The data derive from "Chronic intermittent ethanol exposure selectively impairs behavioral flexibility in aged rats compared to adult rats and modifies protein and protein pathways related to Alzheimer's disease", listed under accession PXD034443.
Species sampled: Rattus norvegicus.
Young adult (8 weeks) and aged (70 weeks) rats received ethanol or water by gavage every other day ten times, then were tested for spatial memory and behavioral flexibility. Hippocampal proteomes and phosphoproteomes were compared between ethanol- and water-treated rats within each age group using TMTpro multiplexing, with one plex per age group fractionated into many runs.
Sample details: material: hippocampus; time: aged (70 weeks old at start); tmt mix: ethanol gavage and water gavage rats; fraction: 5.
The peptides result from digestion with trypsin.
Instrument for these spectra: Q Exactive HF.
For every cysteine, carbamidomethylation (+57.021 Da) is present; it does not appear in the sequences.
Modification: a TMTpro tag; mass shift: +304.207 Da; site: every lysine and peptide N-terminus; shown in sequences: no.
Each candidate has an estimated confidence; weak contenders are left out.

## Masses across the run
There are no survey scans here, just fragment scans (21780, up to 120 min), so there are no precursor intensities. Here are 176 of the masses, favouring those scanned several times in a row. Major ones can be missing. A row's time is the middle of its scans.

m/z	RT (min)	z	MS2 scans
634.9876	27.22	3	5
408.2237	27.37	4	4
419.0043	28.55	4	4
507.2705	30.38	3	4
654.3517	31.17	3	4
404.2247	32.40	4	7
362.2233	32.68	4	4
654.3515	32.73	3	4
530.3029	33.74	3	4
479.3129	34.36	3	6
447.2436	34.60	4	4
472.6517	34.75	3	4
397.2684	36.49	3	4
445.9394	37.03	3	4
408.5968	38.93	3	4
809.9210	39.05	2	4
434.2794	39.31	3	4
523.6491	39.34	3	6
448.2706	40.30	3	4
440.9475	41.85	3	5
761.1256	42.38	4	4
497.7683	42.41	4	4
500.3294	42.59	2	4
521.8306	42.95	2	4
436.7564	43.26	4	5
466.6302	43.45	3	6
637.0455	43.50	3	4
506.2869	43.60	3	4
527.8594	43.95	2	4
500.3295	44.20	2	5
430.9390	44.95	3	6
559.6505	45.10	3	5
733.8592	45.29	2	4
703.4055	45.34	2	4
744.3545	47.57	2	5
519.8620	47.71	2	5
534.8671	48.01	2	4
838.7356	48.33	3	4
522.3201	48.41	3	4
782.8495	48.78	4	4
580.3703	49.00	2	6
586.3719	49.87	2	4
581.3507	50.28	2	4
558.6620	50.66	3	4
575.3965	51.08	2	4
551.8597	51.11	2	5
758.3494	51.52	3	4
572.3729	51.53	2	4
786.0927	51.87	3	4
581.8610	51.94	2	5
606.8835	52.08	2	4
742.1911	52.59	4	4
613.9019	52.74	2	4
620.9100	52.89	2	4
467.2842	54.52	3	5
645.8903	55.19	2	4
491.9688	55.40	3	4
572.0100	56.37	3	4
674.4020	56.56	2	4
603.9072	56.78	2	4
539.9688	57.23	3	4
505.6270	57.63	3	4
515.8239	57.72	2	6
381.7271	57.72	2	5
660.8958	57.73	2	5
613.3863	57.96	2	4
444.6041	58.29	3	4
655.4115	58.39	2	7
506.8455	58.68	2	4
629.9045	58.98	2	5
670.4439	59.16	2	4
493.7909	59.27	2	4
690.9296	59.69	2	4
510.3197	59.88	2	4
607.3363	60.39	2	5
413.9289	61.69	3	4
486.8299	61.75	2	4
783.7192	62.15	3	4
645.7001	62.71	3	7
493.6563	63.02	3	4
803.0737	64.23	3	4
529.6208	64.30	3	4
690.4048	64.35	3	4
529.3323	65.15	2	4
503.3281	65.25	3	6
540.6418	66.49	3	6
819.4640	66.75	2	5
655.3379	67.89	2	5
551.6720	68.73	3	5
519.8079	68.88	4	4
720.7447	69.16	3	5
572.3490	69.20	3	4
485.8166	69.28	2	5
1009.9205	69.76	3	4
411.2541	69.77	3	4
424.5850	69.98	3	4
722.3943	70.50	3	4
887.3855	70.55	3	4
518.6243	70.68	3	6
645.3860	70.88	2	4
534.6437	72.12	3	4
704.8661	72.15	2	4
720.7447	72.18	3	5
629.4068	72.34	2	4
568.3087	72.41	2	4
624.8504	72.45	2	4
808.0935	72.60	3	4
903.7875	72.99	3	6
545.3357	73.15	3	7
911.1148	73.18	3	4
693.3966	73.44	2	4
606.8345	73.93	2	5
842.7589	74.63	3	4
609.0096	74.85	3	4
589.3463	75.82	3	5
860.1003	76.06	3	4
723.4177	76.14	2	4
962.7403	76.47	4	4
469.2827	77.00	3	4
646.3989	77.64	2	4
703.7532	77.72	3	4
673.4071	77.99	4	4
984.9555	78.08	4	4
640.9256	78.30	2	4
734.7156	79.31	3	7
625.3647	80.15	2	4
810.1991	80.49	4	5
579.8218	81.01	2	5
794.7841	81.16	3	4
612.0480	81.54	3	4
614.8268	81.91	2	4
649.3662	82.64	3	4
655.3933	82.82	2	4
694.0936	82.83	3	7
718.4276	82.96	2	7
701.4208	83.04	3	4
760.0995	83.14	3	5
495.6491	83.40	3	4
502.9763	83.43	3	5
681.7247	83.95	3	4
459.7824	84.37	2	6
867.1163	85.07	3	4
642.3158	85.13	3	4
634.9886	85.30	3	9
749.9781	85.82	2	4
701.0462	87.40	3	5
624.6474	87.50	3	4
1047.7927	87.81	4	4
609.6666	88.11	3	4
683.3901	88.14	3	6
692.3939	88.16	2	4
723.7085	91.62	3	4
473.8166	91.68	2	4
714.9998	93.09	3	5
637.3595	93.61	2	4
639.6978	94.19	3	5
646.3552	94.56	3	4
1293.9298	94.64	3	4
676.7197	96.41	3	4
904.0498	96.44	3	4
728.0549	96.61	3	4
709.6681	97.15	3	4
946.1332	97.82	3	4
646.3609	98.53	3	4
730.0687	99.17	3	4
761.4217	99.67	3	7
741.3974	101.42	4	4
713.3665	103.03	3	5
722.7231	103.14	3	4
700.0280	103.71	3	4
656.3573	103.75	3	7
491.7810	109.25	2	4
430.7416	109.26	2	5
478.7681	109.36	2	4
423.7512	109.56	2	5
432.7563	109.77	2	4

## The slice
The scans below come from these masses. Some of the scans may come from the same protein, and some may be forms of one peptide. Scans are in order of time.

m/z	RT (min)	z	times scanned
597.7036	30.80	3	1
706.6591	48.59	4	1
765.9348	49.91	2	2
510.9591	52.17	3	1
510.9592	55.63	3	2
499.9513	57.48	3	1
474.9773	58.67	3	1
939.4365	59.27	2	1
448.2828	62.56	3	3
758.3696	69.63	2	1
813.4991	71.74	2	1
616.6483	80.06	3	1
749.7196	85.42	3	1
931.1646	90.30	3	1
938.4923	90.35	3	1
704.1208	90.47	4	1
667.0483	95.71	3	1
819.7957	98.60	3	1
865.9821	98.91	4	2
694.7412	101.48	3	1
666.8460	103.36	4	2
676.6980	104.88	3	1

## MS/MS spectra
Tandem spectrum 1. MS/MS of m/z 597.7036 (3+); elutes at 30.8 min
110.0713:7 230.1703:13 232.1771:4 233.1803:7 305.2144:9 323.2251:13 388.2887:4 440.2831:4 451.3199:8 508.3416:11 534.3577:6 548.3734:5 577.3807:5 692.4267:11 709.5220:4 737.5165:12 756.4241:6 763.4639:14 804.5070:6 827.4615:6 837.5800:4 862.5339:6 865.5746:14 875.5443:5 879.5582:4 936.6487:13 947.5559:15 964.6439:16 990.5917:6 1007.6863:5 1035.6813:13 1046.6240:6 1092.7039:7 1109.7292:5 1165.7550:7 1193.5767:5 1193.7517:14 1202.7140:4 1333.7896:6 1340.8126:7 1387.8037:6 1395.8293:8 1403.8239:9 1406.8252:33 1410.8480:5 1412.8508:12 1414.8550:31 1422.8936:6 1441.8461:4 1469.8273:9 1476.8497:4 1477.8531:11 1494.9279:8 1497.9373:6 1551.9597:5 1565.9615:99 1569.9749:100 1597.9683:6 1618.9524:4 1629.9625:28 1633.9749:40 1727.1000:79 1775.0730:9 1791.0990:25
Interpretation: KQVAGTM(ox)K (fairly high, 90%)
From: ATP synthase F(1) complex subunit alpha, mitochondrial (Atp5f1a, P15999)
Fragment annotation: precursor at 1791.0990, b3 at 964.6439, b2 at 865.5746, y5-64 at 763.4639, b6 at 1193.7517, a3 at 936.6487, b4 at 1035.6813, b1 at 737.5165, y4-64 at 692.4267, intact tag at 305.2144, y1 at 451.3199, b5 at 1092.7039, a6 at 1165.7550, y5 at 827.4615, y7-64 at 990.5917, y2-64 at 534.3577, y4 at 756.4241, y6-64 at 862.5339, a4 at 1007.6863, a1 at 709.5220, a2 at 837.5800

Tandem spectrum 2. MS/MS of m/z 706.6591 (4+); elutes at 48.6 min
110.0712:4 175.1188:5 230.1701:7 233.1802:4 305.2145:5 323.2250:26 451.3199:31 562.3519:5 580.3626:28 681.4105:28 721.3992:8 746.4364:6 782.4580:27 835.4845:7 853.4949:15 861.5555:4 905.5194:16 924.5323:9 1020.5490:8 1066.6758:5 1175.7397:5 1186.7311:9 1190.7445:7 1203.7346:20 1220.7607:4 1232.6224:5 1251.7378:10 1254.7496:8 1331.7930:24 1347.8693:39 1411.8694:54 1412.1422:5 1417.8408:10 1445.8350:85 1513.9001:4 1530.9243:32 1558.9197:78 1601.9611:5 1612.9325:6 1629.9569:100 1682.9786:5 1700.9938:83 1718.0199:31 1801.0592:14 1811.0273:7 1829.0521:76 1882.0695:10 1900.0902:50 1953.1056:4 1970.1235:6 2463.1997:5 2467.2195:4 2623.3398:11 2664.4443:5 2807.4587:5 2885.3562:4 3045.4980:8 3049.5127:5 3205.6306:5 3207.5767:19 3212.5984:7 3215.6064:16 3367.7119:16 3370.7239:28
Interpretation: no confident match

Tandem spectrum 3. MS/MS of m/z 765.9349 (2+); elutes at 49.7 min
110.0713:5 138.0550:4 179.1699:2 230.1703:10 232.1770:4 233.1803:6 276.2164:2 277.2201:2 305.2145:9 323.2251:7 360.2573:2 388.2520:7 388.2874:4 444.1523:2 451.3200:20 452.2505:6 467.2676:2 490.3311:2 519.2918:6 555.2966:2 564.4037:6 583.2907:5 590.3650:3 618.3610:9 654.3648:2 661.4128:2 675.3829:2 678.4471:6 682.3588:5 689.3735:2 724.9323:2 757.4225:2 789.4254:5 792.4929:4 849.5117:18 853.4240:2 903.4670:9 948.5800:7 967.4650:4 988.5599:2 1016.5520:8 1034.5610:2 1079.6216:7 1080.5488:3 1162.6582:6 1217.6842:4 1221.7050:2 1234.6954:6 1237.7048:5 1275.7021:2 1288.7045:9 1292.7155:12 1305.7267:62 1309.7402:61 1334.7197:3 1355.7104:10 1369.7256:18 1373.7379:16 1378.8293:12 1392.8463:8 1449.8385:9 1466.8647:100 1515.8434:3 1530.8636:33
Interpretation: M(ox)MVGNNLK (high, 99%)
From: Calcineurin subunit B type 1 (Ppp3r1, P63100) (or a close relative)
Fragment annotation: precursor at 1530.8636, y1 at 451.3200, y5 at 849.5117, b6-64 at 903.4670, intact tag at 305.2145, b3-64 at 618.3610, b7-64 at 1016.5520, y6 at 948.5800, y7 at 1079.6216, b2-64 at 519.2918, y3 at 678.4471, y2 at 564.4037, b1 at 452.2505, b2 at 583.2907, b3 at 682.3588, b5-64 at 789.4254, b6 at 967.4650, y4 at 792.4929, b7 at 1080.5488, b4-64 at 675.3829, b5 at 853.4240, a3 at 654.3648, precursor-17^2+ at 757.4225, a2 at 555.2966

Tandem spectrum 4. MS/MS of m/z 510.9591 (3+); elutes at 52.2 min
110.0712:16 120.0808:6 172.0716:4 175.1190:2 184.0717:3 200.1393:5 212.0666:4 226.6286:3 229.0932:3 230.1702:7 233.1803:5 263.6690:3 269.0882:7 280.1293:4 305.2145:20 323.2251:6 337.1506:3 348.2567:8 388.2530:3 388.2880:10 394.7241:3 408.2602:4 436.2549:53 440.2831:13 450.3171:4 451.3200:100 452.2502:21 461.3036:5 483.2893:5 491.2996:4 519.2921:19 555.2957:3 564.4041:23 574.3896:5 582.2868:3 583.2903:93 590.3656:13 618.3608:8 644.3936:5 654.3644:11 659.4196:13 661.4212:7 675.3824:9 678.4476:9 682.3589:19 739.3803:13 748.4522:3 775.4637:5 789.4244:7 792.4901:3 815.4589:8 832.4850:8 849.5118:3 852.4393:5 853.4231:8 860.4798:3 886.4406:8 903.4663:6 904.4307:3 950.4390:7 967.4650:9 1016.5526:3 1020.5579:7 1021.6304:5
The same neutral mass as scan 3, in a different charge state, but 3 min later. Recurring here: that scan's b3, b5, b6, y1, y2, y3, y4 and y5.
Interpretation: M(ox)MVGNNLK (low, 60%); MM(ox)VGNNLK (low, 40%)
From: Calcineurin subunit B type 1 (Ppp3r1, P63100) (or a close relative)
Fragment annotation, assuming the first: y1 at 451.3200, b2 at 583.2903, y2 at 564.4041, b1 at 452.2502, intact tag at 305.2145, b3 at 682.3589, b2-64 at 519.2921, b4 at 739.3803, a3 at 654.3644, b6 at 967.4650, b4-64 at 675.3824, y3 at 678.4476, y5-17 at 832.4850, b3-64 at 618.3608, b5 at 853.4231, b6-17 at 950.4390, y3-17 at 661.4212, b5-64 at 789.4244, b6-64 at 903.4663, y4-17 at 775.4637, int. GN at 172.0716, y5 at 849.5118, a2 at 555.2957, int. NN at 229.0932, y4 at 792.4901, b7-64 at 1016.5526

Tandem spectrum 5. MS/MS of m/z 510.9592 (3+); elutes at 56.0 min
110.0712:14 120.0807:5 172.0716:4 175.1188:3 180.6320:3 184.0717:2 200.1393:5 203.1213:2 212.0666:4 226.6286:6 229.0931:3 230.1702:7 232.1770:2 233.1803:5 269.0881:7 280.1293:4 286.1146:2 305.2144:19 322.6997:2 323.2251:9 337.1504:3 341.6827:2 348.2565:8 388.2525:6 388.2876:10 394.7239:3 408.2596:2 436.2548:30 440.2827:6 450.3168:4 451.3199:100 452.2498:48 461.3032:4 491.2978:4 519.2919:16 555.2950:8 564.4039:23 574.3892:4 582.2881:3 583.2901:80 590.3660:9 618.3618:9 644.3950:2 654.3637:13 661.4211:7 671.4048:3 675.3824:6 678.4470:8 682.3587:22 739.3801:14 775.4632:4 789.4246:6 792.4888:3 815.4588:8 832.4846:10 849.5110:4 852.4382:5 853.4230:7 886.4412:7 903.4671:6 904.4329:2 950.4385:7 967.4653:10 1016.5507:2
The same neutral mass as scan 3, at another charge, but 6 min later. Shared peaks include that scan's b3, b5, b6, y1, y2, y3, y4 and y5.
Interpretation: M(ox)MVGNNLK (medium, 65%); MM(ox)VGNNLK (very low, 35%)
From: Calcineurin subunit B type 1 (Ppp3r1, P63100) (or a close relative)
Fragment annotation, assuming the first: y1 at 451.3199, b2 at 583.2901, b1 at 452.2498, y2 at 564.4039, b3 at 682.3587, intact tag at 305.2144, b2-64 at 519.2919, b4 at 739.3801, a3 at 654.3637, y5-17 at 832.4846, b6 at 967.4653, b3-64 at 618.3618, y3 at 678.4470, a2 at 555.2950, b6-17 at 950.4385, b5 at 853.4230, y3-17 at 661.4211, b4-64 at 675.3824, b6-64 at 903.4671, b5-64 at 789.4246, y5 at 849.5110, int. GN at 172.0716, y4-17 at 775.4632, int. NN at 229.0931, y4 at 792.4888, b7-64 at 1016.5507, int. GNN at 286.1146

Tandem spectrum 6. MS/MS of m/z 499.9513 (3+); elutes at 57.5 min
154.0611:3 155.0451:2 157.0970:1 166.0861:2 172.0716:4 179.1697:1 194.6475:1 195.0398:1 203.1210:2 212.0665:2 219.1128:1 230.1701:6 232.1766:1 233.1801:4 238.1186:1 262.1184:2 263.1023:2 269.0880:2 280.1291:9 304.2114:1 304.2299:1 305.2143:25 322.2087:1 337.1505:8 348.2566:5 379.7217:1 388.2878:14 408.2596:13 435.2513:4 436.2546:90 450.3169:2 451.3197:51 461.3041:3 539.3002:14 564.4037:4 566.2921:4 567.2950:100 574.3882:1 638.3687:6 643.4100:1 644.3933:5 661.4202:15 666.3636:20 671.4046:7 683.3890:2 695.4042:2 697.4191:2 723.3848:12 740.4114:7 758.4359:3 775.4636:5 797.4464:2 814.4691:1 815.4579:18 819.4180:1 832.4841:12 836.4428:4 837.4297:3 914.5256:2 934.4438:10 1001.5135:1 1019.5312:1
Relative to scan 3, the neutral mass is about 33.02 Da lighter. Shared peaks include that scan's y1 and y2. Moved by the same mass: that scan's b6 to 934.4438.
Interpretation: MMVGNN(-nh3)LK (fairly high, 90%)
From: Calcineurin subunit B type 1 (Ppp3r1, P63100) (or a close relative)
Fragment annotation: b2 at 567.2950, b1 at 436.2546, y1 at 451.3197, intact tag at 305.2143, b3 at 666.3636, y5-17 at 815.4579, y3 at 661.4202, a2 at 539.3002, a1 at 408.2596, b4 at 723.3848, y5 at 832.4841, b6 at 934.4438, a3 at 638.3687, y3-17 at 644.3933, y4 at 775.4636, y2 at 564.4037, int. GN at 172.0716, b5 at 837.4297, y4-17 at 758.4359, int. GNN(-nh3) at 269.0880, y6-17 at 914.5256, int. NN(-nh3) at 212.0665, y4-17^2+ at 379.7217, b5-18 at 819.4180, int. VG at 157.0970, y3-18 at 643.4100

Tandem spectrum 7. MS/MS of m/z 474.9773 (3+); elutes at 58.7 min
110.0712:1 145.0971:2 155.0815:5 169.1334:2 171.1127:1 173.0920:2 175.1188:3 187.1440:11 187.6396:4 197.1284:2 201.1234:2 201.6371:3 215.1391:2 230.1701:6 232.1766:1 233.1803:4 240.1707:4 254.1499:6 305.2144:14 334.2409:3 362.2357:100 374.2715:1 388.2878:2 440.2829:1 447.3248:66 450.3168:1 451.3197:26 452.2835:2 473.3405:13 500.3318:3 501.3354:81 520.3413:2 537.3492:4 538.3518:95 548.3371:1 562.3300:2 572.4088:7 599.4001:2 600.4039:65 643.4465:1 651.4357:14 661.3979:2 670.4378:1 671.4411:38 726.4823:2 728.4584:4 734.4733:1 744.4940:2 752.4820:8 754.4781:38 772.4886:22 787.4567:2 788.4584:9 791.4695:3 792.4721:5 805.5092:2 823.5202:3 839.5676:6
Interpretation: PVVATISK (high, 99%)
From: Solute carrier family 7 member 11 (Slc7a11, A0ABK0LY33)
Fragment annotation: y2 at 538.3518, b2 at 501.3354, b3 at 600.4039, b5-18 at 754.4781, b4 at 671.4411, y1 at 451.3197, b5 at 772.4886, y3 at 651.4357, intact tag at 305.2144, a2 at 473.3405, int. TI-28 at 187.1440, y4 at 752.4820, a3 at 572.4088, int. AT-18 at 155.0815, y5 at 823.5202, y5-18 at 805.5092, a5 at 744.4940, int. TI-18 at 197.1284, int. AT at 173.0920, int. AT-28 at 145.0971, y2-18 at 520.3413, int. IS at 201.1234, int. TI at 215.1391, int. VA at 171.1127, y4-18 at 734.4733, a4 at 643.4465, a1 at 374.2715

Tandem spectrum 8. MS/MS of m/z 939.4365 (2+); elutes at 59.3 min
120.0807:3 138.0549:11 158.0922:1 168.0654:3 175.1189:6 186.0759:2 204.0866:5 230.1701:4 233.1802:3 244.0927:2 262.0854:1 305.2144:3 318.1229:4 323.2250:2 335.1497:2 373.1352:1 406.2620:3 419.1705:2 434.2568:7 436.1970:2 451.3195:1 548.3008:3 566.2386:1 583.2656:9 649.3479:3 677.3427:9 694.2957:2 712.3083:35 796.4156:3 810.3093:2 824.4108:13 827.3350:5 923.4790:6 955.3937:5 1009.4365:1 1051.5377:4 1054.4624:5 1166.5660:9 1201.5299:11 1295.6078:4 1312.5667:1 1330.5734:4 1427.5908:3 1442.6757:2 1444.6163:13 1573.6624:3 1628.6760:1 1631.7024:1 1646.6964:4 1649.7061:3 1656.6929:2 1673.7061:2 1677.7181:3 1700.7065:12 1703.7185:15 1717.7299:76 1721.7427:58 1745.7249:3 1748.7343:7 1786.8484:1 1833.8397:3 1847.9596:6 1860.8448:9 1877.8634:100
Interpretation: ENEFVQDEFTCR (high, 99%)
From: Metabotropic glutamate receptor 1 (Grm1, P23385)
Fragment annotation: precursor at 1877.8634, y5 at 712.3083, b4 at 824.4108, y11 at 1444.6163, y9 at 1201.5299, b7 at 1166.5660, b3 at 677.3427, y4 at 583.2656, b1 at 434.2568, b5 at 923.4790, y1 at 175.1189, y8 at 1054.4624, y7 at 955.3937, y6 at 827.3350, b8 at 1295.6078, y10 at 1330.5734, y2-17 at 318.1229, b6 at 1051.5377, b2 at 548.3008, immonium F at 120.0807, a4 at 796.4156, intact tag at 305.2144, y11-17 at 1427.5908, a1 at 406.2620, a3 at 649.3479, y3-17 at 419.1705, y5-18 at 694.2957, y6-17 at 810.3093, y3 at 436.1970, y2 at 335.1497, b9 at 1442.6757, int. QDE at 373.1352, y1-17 at 158.0922, y4-17 at 566.2386, y10-18 at 1312.5667

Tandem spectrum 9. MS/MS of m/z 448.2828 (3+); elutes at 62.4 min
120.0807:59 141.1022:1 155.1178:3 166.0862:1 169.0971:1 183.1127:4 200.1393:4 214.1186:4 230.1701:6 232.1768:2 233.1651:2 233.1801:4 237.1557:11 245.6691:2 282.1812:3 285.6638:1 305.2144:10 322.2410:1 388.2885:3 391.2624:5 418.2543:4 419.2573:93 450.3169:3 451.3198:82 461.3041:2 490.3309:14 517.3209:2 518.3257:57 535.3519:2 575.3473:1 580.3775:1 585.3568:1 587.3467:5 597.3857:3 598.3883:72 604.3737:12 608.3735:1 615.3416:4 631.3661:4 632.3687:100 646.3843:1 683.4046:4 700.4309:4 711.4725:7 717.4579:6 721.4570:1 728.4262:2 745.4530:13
Interpretation: GNVAVFK (low, 40%); AAQLGFK (very low, 5%)
From: Cell adhesion molecule DSCAM (Dscam, Q8VHZ8), if the peptide is right
Fragment annotation, assuming the first: y1 at 451.3198, y2 at 598.3883, immonium F at 120.0807, b5 at 745.4530, intact tag at 305.2144, a5 at 717.4579, b5-17 at 728.4262, y2-18 at 580.3775, b3 at 575.3473, b4 at 646.3843

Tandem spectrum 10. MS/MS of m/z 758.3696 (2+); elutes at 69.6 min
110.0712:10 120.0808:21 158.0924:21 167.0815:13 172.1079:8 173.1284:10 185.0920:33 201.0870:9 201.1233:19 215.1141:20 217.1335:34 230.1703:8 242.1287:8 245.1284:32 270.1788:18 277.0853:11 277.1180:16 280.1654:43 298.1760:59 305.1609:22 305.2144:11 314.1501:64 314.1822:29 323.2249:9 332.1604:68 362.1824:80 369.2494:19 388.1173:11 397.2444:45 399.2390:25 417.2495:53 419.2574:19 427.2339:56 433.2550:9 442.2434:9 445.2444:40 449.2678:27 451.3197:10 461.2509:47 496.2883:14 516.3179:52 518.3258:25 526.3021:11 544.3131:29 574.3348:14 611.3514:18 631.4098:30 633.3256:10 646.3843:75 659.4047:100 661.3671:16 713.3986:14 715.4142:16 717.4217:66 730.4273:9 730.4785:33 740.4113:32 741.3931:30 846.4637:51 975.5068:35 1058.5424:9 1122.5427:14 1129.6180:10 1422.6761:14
Interpretation: NVQAEEM(ox)VEF (high, 99%)
From: ATP synthase F(1) complex subunit alpha, mitochondrial (Atp5f1a, P15999)
Fragment annotation: b3 at 646.3843, b4 at 717.4217, b5 at 846.4637, b6 at 975.5068, b2 at 518.3258, immonium F at 120.0808, b1 at 419.2574, y2-18 at 277.1180, b7 at 1122.5427, intact tag at 305.2144, b7-64 at 1058.5424

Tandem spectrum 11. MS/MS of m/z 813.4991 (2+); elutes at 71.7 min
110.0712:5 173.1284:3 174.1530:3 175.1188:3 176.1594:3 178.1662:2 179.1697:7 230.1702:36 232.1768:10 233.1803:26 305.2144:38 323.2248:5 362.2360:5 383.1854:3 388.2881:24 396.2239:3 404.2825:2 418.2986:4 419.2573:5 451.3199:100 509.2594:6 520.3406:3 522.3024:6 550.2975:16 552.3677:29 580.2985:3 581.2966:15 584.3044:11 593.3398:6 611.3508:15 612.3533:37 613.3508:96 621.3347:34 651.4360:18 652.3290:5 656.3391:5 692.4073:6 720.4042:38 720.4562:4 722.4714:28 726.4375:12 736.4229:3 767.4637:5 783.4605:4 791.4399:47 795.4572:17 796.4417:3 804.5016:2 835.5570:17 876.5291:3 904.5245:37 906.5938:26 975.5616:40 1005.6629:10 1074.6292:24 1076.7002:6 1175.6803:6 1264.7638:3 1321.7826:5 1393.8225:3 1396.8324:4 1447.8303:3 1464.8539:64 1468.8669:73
Interpretation: GGMAVALAVTK (high, 99%)
From: Ro60, Y RNA binding protein (Ro60, A0ABK0LK12)
Fragment annotation: y1 at 451.3199, b6 at 791.4399, b8 at 975.5616, b5 at 720.4042, intact tag at 305.2144, b7 at 904.5245, b4 at 621.3347, y2 at 552.3677, y4 at 722.4714, y6 at 906.5938, b9 at 1074.6292, y3 at 651.4360, y5 at 835.5570, b3 at 550.2975, y7 at 1005.6629, a4 at 593.3398, y8 at 1076.7002, a5 at 692.4073, a3 at 522.3024, b10 at 1175.6803, b1 at 362.2360, b2 at 419.2573, a7 at 876.5291, y10 at 1264.7638

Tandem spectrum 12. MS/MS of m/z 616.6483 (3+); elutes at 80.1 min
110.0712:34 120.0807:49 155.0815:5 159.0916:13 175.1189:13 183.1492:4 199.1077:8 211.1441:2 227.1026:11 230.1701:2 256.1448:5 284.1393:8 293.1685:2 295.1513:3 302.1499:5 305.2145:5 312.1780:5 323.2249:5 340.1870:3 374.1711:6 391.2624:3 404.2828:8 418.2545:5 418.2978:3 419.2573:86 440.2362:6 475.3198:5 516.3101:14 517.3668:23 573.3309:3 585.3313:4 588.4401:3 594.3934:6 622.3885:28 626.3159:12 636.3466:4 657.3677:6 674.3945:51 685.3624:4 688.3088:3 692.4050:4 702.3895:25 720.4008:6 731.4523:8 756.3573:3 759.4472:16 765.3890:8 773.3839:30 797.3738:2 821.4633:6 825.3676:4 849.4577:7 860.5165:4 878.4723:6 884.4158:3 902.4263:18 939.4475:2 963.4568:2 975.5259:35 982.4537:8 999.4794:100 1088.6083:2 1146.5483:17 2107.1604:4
Interpretation: NPWFPEFWQHR (high, 99%)
From: Metabotropic glutamate receptor 1 (Grm1, P23385)
Fragment annotation: y7 at 999.4794, b1 at 419.2573, a3 at 674.3945, immonium F at 120.0807, immonium H at 110.0712, y5 at 773.3839, b3 at 702.3895, y6 at 902.4263, y8 at 1146.5483, b2 at 516.3101, y1 at 175.1189, immonium W at 159.0916, y4 at 626.3159, int. PE at 227.1026, y7-17 at 982.4537, int. PW at 284.1393, int. PE-28 at 199.1077, b4 at 849.4577, y3 at 440.2362, a4 at 821.4633, int. FPE at 374.1711, int. PW-28 at 256.1448, y2 at 312.1780, intact tag at 305.2145, b3-17 at 685.3624, int. PEFWQH at 825.3676, y6-18 at 884.4158, a1 at 391.2624, y2-17 at 295.1513, y5-17 at 756.3573, int. PEFWQ at 688.3088
Another precursor seems to contribute: LGFHLPLEVAYQR (3+, m/z 616.35): b2 at 475.3198, b3 at 622.3885, y5 at 636.3466, b4 at 759.4472, y6 at 765.3890, y7 at 878.4723, y8 at 975.5259, y9 at 1088.6083

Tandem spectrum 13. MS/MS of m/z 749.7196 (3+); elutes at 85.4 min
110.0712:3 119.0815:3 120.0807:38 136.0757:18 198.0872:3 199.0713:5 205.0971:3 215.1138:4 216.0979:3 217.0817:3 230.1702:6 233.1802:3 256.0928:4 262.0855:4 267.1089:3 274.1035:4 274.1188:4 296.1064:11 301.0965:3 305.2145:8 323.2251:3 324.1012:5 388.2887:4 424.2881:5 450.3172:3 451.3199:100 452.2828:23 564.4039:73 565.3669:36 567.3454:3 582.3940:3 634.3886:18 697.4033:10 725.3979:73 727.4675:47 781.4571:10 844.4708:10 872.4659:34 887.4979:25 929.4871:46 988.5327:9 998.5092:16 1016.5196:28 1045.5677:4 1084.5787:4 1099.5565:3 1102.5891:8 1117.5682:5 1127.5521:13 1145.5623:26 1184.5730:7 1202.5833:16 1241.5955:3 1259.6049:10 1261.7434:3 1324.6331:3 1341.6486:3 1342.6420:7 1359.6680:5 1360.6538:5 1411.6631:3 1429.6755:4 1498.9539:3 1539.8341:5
Interpretation: FLCFGSEGGTCYIK (high, 99%)
From: Ro60, Y RNA binding protein (Ro60, A0ABK0LK12)
Fragment annotation: y1 at 451.3199, y2 at 564.4039, b3 at 725.3979, y3 at 727.4675, b5 at 929.4871, immonium F at 120.0807, b2 at 565.3669, b4 at 872.4659, b6 at 1016.5196, b7 at 1145.5623, y4 at 887.4979, b1 at 452.2828, immonium Y at 136.0757, b8 at 1202.5833, b6-18 at 998.5092, b7-18 at 1127.5521, int. CY-28 at 296.1064, b9 at 1259.6049, a4 at 844.4708, a3 at 697.4033, intact tag at 305.2145, y7 at 1102.5891, b8-18 at 1184.5730, b10-18 at 1342.6420, a7 at 1117.5682, int. CY at 324.1012, a1 at 424.2881, b10 at 1360.6538, int. SE-18 at 199.0713, y6 at 1045.5677, int. GSE-18 at 256.0928, y7-18 at 1084.5787, int. TC at 262.0855, int. GSE at 274.1035, int. GGT-18 at 198.0872, int. FG at 205.0971, b9-18 at 1241.5955, int. SE at 217.0817, int. GGT at 216.0979

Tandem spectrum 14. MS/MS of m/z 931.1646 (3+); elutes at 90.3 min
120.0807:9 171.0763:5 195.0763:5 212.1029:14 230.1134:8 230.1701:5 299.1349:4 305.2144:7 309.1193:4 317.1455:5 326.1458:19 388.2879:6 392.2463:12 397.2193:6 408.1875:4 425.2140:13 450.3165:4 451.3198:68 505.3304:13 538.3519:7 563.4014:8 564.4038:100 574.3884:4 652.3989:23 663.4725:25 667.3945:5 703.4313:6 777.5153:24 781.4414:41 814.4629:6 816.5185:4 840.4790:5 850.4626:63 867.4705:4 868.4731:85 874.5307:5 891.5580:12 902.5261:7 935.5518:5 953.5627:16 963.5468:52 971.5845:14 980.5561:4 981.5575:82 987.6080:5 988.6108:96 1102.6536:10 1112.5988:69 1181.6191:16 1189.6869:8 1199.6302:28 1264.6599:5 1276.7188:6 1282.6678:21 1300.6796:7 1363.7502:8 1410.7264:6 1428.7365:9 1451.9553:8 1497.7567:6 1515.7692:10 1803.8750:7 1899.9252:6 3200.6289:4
Interpretation: SLFESIMSTQSSSNPNNVLK (high, 99%)
From: Phosphoribosylformylglycinamidine synthase (Pfas, D4AB17)
Fragment annotation: y2 at 564.4038, y6 at 988.6108, b5 at 868.4731, b6 at 981.5575, b7 at 1112.5988, y1 at 451.3198, b5-18 at 850.4626, b6-18 at 963.5468, b4 at 781.4414, b8 at 1199.6302, y3 at 663.4725, y4 at 777.5153, b3 at 652.3989, b9-18 at 1282.6678, int. NPN at 326.1458, a6 at 953.5627, b8-18 at 1181.6191, int. NP at 212.1029, y6-17 at 971.5845, int. PNNV at 425.2140, b2 at 505.3304, y5 at 891.5580, b1 at 392.2463, y7 at 1102.6536, b11 at 1515.7692, immonium F at 120.0807, b10 at 1428.7365, y8 at 1189.6869, y10 at 1363.7502, int. TQ at 230.1134, b9 at 1300.6796, intact tag at 305.2144, b14 at 1803.8750, b10-18 at 1410.7264, y9 at 1276.7188, b11-18 at 1497.7567, a5 at 840.4790, y5-17 at 874.5307, int. STQ at 317.1455, int. SNP at 299.1349

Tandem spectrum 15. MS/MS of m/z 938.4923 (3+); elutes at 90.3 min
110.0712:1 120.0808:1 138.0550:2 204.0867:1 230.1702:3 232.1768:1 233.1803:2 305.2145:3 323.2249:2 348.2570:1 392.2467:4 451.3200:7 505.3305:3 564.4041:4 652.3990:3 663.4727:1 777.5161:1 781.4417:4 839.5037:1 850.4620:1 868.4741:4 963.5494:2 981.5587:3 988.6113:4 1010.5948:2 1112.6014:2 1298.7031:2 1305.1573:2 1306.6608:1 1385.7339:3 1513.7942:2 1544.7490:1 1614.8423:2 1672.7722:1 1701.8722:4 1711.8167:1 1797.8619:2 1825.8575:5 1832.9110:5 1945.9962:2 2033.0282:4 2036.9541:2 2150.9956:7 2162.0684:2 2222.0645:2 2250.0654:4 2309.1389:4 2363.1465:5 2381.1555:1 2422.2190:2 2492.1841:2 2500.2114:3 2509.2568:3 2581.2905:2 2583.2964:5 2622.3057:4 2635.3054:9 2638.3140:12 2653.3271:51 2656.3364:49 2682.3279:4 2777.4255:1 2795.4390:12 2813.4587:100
Interpretation: unknown

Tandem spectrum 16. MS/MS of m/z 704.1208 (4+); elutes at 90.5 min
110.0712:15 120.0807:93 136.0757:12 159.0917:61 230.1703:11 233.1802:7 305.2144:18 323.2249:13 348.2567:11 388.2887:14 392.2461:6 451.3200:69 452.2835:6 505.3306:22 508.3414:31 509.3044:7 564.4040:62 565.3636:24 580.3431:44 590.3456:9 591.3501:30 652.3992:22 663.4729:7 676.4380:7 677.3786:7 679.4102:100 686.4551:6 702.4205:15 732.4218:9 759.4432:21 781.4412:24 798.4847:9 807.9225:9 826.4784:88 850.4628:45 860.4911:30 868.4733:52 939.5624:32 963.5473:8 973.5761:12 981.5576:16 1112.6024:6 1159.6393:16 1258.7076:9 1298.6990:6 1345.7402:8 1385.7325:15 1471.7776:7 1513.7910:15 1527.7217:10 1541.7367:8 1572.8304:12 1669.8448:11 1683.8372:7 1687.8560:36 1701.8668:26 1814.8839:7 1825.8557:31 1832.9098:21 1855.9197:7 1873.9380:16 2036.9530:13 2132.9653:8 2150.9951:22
Interpretation: unassigned

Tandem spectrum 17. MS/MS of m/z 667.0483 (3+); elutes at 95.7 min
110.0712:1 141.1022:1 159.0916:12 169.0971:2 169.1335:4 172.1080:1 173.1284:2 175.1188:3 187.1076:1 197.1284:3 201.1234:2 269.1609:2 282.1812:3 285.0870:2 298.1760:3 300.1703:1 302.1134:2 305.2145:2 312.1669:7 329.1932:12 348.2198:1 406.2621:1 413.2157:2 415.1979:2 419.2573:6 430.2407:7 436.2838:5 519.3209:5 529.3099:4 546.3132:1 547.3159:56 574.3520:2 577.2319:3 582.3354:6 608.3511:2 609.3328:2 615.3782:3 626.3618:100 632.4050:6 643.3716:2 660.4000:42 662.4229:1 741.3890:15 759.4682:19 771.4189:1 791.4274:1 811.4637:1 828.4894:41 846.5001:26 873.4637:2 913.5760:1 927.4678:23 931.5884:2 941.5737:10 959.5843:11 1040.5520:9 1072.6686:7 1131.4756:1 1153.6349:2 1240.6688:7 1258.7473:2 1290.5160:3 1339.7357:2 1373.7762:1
Interpretation: NQIVSLLWDPVTPGR (high, 99%)
From: Elongator complex protein 1 (Elp1, Q8VHU4)
Fragment annotation: y6 at 626.3618, b2 at 547.3159, b3 at 660.4000, b5-18 at 828.4894, b5 at 846.5001, y8 at 927.4678, b4 at 759.4682, y7 at 741.3890, y3 at 329.1932, immonium W at 159.0916, b6 at 959.5843, b6-18 at 941.5737, y9 at 1040.5520, y4 at 430.2407, y11 at 1240.6688, y3-17 at 312.1669, b7 at 1072.6686, a3 at 632.4050, b1 at 419.2573, a2 at 519.3209, int. PV-28 at 169.1335, y5 at 529.3099, int. PV at 197.1284, y1 at 175.1188, int. PVT at 298.1760, y6-18 at 608.3511, int. SL at 201.1234, a6 at 931.5884, b3-17 at 643.3716, b8 at 1258.7473, y6-17 at 609.3328, int. WD at 302.1134, y10 at 1153.6349, int. VS-18 at 169.0971, y12 at 1339.7357, int. SL-28 at 173.1284, int. LWD at 415.1979, intact tag at 305.2145, y4-17 at 413.2157, int. VS at 187.1076, b9 at 1373.7762, int. LW at 300.1703

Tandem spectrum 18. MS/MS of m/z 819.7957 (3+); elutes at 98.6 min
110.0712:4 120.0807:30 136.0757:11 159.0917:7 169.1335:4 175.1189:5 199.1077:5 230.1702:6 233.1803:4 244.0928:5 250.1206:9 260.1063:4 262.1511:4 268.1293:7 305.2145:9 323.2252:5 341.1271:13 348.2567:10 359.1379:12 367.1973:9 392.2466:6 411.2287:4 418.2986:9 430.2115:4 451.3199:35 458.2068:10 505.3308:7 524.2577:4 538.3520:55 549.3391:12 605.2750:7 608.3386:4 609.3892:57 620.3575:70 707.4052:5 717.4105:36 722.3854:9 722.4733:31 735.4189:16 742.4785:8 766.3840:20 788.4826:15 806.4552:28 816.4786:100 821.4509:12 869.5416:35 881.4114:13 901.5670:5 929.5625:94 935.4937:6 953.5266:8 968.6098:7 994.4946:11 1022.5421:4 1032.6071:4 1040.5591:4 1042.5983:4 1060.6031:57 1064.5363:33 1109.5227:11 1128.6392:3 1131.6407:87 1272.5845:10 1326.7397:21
Interpretation: SIDPVLMAPTCVFLASK (high, 99%)
From: Cyclin-C (Ccnc, P39947)
Fragment annotation: b5 at 816.4786, b6 at 929.5625, b8 at 1131.6407, b3 at 620.3575, b7 at 1060.6031, y3 at 609.3892, y2 at 538.3520, b4 at 717.4105, y1 at 451.3199, y5 at 869.5416, y4 at 722.4733, immonium F at 120.0807, y9 at 1326.7397, a5 at 788.4826, int. PTC-18 at 341.1271, int. PTC at 359.1379, y12^2+ at 821.4509, int. PTCV at 458.2068, intact tag at 305.2145, b2 at 505.3308, y6 at 968.6098, int. PTCVF at 605.2750, b1 at 392.2466, a6 at 901.5670, int. PT at 199.1077, int. CV at 260.1063, b7-18 at 1042.5983, a7 at 1032.6071, y7 at 1128.6392

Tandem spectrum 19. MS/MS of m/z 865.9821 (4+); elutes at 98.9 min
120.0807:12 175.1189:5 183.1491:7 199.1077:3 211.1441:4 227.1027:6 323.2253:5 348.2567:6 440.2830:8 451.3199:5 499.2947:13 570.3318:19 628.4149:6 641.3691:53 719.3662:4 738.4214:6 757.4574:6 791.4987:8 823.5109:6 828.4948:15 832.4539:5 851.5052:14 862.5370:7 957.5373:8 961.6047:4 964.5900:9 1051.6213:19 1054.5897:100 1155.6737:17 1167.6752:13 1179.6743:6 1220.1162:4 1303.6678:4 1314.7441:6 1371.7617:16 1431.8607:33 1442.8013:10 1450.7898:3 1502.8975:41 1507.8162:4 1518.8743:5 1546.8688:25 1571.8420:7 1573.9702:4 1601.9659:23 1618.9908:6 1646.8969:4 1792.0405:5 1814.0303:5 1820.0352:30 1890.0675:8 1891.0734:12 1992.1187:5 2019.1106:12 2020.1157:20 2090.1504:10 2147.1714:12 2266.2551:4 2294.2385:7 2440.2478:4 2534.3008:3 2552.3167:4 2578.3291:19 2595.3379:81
Interpretation: CGPKPPPGFPGLETM(ox)LPLLLTAVSEGR via the M+2 peak (medium, 75%); CGPKPPPGFP(ox)GLETMLPLLLTAVSEGR via the M+2 peak (very low, 15%)
From: Multifunctional protein CAD (Cad, A0A8I5ZMM2)
Fragment annotation, assuming the first: b9 at 1546.8688, b4 at 1051.6213, y11 at 1155.6737, immonium F at 120.0807, b12 at 1814.0303, y1 at 175.1189, y8 at 832.4539, a9 at 1518.8743, y7 at 719.3662

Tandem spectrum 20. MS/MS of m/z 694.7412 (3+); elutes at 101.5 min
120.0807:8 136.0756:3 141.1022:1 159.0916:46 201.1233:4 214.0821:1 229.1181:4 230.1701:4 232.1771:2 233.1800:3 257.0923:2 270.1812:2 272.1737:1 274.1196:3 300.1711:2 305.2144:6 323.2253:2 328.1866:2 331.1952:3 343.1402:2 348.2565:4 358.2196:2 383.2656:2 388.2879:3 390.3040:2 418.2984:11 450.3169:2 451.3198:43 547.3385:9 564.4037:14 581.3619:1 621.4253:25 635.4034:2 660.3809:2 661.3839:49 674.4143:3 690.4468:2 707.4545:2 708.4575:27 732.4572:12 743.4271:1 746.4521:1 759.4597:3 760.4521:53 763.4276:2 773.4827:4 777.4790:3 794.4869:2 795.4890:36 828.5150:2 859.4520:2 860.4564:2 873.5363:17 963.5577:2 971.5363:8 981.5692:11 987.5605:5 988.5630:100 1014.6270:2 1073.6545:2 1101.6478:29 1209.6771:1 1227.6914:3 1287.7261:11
Interpretation: LENVLDIWSSGLK (high, 99%)
From: Centrosomal protein POC5 (Poc5, Q4V891)
Fragment annotation: b6 at 988.5630, b4 at 760.4521, b3 at 661.3839, immonium W at 159.0916, y1 at 451.3198, y5 at 795.4890, b7 at 1101.6478, y4 at 708.4575, y3 at 621.4253, b5 at 873.5363, y2 at 564.4037, a4 at 732.4572, b1 at 418.2984, y6 at 981.5692, b8 at 1287.7261, b2 at 547.3385, b6-17 at 971.5363, intact tag at 305.2144, int. LD at 229.1181, int. LD-28 at 201.1233, y5-18 at 777.4790, int. WS at 274.1196, a7 at 1073.6545, int. VLD at 328.1866, y4-18 at 690.4468, y6-18 at 963.5577, int. IW at 300.1711, a1 at 390.3040, y8 at 1209.6771, int. IW-28 at 272.1737, b4-17 at 743.4271

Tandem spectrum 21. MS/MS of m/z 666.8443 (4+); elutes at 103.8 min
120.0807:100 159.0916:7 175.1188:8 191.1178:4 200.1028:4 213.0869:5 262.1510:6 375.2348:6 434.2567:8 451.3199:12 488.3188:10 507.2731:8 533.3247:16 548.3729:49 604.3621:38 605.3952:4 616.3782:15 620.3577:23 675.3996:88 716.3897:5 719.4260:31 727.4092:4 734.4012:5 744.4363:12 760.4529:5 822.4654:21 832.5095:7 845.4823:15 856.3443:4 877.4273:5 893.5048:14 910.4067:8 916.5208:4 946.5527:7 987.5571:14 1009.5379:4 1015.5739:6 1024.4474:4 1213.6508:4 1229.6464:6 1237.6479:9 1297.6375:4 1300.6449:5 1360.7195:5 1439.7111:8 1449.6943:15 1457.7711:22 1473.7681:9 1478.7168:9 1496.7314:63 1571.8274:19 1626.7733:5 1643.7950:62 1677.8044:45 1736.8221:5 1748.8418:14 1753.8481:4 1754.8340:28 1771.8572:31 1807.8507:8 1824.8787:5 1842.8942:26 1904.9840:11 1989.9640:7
Interpretation: EVAAFAQFGSDLDAATQQLLSR and a sodium ion in place of a proton (+21.982 Da), position not fixed by the fragments (fairly high, 90%)
From: ATP synthase F(1) complex subunit alpha, mitochondrial (Atp5f1a, P15999)
Fragment annotation: immonium F at 120.0807, b4 at 675.3996, y14 at 1496.7314, y15 at 1643.7950, b13 at 1677.8044, b3 at 604.3621, y16 at 1771.8572, y16-17 at 1754.8340, y17 at 1842.8942, b5 at 822.4654, b2 at 533.3247, y5 at 616.3782, b11 at 1449.6943, y7 at 845.4823, b14 at 1748.8418, y9 at 987.5571, b6 at 893.5048, y6 at 744.4363, y4 at 488.3188, y14-18 at 1478.7168, y1 at 175.1188, y13 at 1439.7111, b1 at 434.2567, y18 at 1989.9640, y3 at 375.2348, y2 at 262.1510, y15-17 at 1626.7733, y17-18 at 1824.8787, y16-18^2+ at 877.4273, y16-18 at 1753.8481, int. AQ at 200.1028, y6-17 at 727.4092, y8 at 916.5208

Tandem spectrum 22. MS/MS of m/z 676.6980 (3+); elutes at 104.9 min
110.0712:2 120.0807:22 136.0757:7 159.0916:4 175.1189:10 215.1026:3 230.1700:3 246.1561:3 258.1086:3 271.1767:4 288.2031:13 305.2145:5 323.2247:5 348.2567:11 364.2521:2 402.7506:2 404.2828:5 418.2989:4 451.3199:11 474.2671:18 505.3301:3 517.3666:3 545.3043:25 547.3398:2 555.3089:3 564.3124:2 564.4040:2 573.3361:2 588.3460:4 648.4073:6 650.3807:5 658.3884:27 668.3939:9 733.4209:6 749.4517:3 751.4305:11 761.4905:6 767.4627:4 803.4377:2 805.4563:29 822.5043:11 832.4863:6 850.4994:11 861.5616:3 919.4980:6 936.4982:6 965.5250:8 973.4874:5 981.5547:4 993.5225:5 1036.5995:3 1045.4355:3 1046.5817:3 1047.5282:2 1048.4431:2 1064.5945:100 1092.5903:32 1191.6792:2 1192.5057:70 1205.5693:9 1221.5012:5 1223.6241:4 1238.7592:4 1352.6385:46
Interpretation: VYTVVDE(-h2o)MFLAGEIR (fairly high, 85%)
From: AP-2 complex subunit sigma (Ap2s1, P62744)
Fragment annotation: a7 at 1064.5945, b7 at 1092.5903, y7 at 805.4563, y6 at 658.3884, y5 at 545.3043, immonium F at 120.0807, y4 at 474.2671, y2 at 288.2031, y1 at 175.1189, b3 at 668.3939, immonium Y at 136.0757, y8 at 936.4982, intact tag at 305.2145, b3-18 at 650.3807, b1 at 404.2828, b6 at 981.5547, y2-17 at 271.1767, b8 at 1223.6241, b4 at 767.4627, int. AGE at 258.1086, b4-18 at 749.4517, y9 at 1047.5282

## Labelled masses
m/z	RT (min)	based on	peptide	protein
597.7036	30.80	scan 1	KQVAGTM(ox)K	Atp5f1a
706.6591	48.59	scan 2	unknown	-
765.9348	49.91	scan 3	M(ox)MVGNNLK	Ppp3r1 (or a close relative)
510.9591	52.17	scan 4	M(ox)MVGNNLK (site uncertain)	Ppp3r1 (or a close relative)
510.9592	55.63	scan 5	M(ox)MVGNNLK (site uncertain)	Ppp3r1 (or a close relative)
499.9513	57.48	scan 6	MMVGNN(-nh3)LK	Ppp3r1 (or a close relative)
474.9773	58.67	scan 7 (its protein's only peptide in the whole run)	PVVATISK	Slc7a11 (rests on one peptide)
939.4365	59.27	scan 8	ENEFVQDEFTCR	Grm1
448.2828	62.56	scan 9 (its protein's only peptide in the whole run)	GNVAVFK (only a guess)	Dscam, if the peptide is right (rests on one peptide)
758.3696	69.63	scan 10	NVQAEEM(ox)VEF	Atp5f1a
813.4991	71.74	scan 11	GGMAVALAVTK	Ro60
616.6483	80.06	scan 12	NPWFPEFWQHR	Grm1
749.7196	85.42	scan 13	FLCFGSEGGTCYIK	Ro60
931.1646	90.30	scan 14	SLFESIMSTQSSSNPNNVLK	Pfas
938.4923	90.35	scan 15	unknown	-
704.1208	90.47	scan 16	unknown	-
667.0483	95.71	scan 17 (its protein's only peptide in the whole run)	NQIVSLLWDPVTPGR	Elp1 (rests on one peptide)
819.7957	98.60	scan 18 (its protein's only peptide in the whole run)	SIDPVLMAPTCVFLASK	Ccnc (rests on one peptide)
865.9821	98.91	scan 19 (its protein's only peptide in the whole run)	CGPKPPPGFPGLETM(ox)LPLLLTAVSEGR via the M+2 peak (site uncertain)	Cad (rests on one peptide)
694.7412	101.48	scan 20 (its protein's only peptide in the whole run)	LENVLDIWSSGLK	Poc5 (rests on one peptide)
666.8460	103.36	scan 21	EVAAFAQFGSDLDAATQQLLSR plus a sodium ion in place of a proton (+21.982 Da), site not determined	Atp5f1a
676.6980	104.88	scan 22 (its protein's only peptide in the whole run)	VYTVVDE(-h2o)MFLAGEIR	Ap2s1 (rests on one peptide)

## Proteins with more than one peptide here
- Scans 1, 10 and 21: 3 peptides of ATP synthase F(1) complex subunit alpha, mitochondrial (Atp5f1a, P15999). These scans cover residues 89-98, 427-434 and 442-463 of its 553 residues.
- Scans 8 and 12: 2 peptides of Metabotropic glutamate receptor 1 (Grm1, P23385). These scans cover residues 365-375 and 552-563 of its 1199 residues.
- Scans 11 and 13: 2 peptides of Ro60, Y RNA binding protein (Ro60, A0ABK0LK12). These scans cover residues 57-70 and 181-191 of its 559 residues.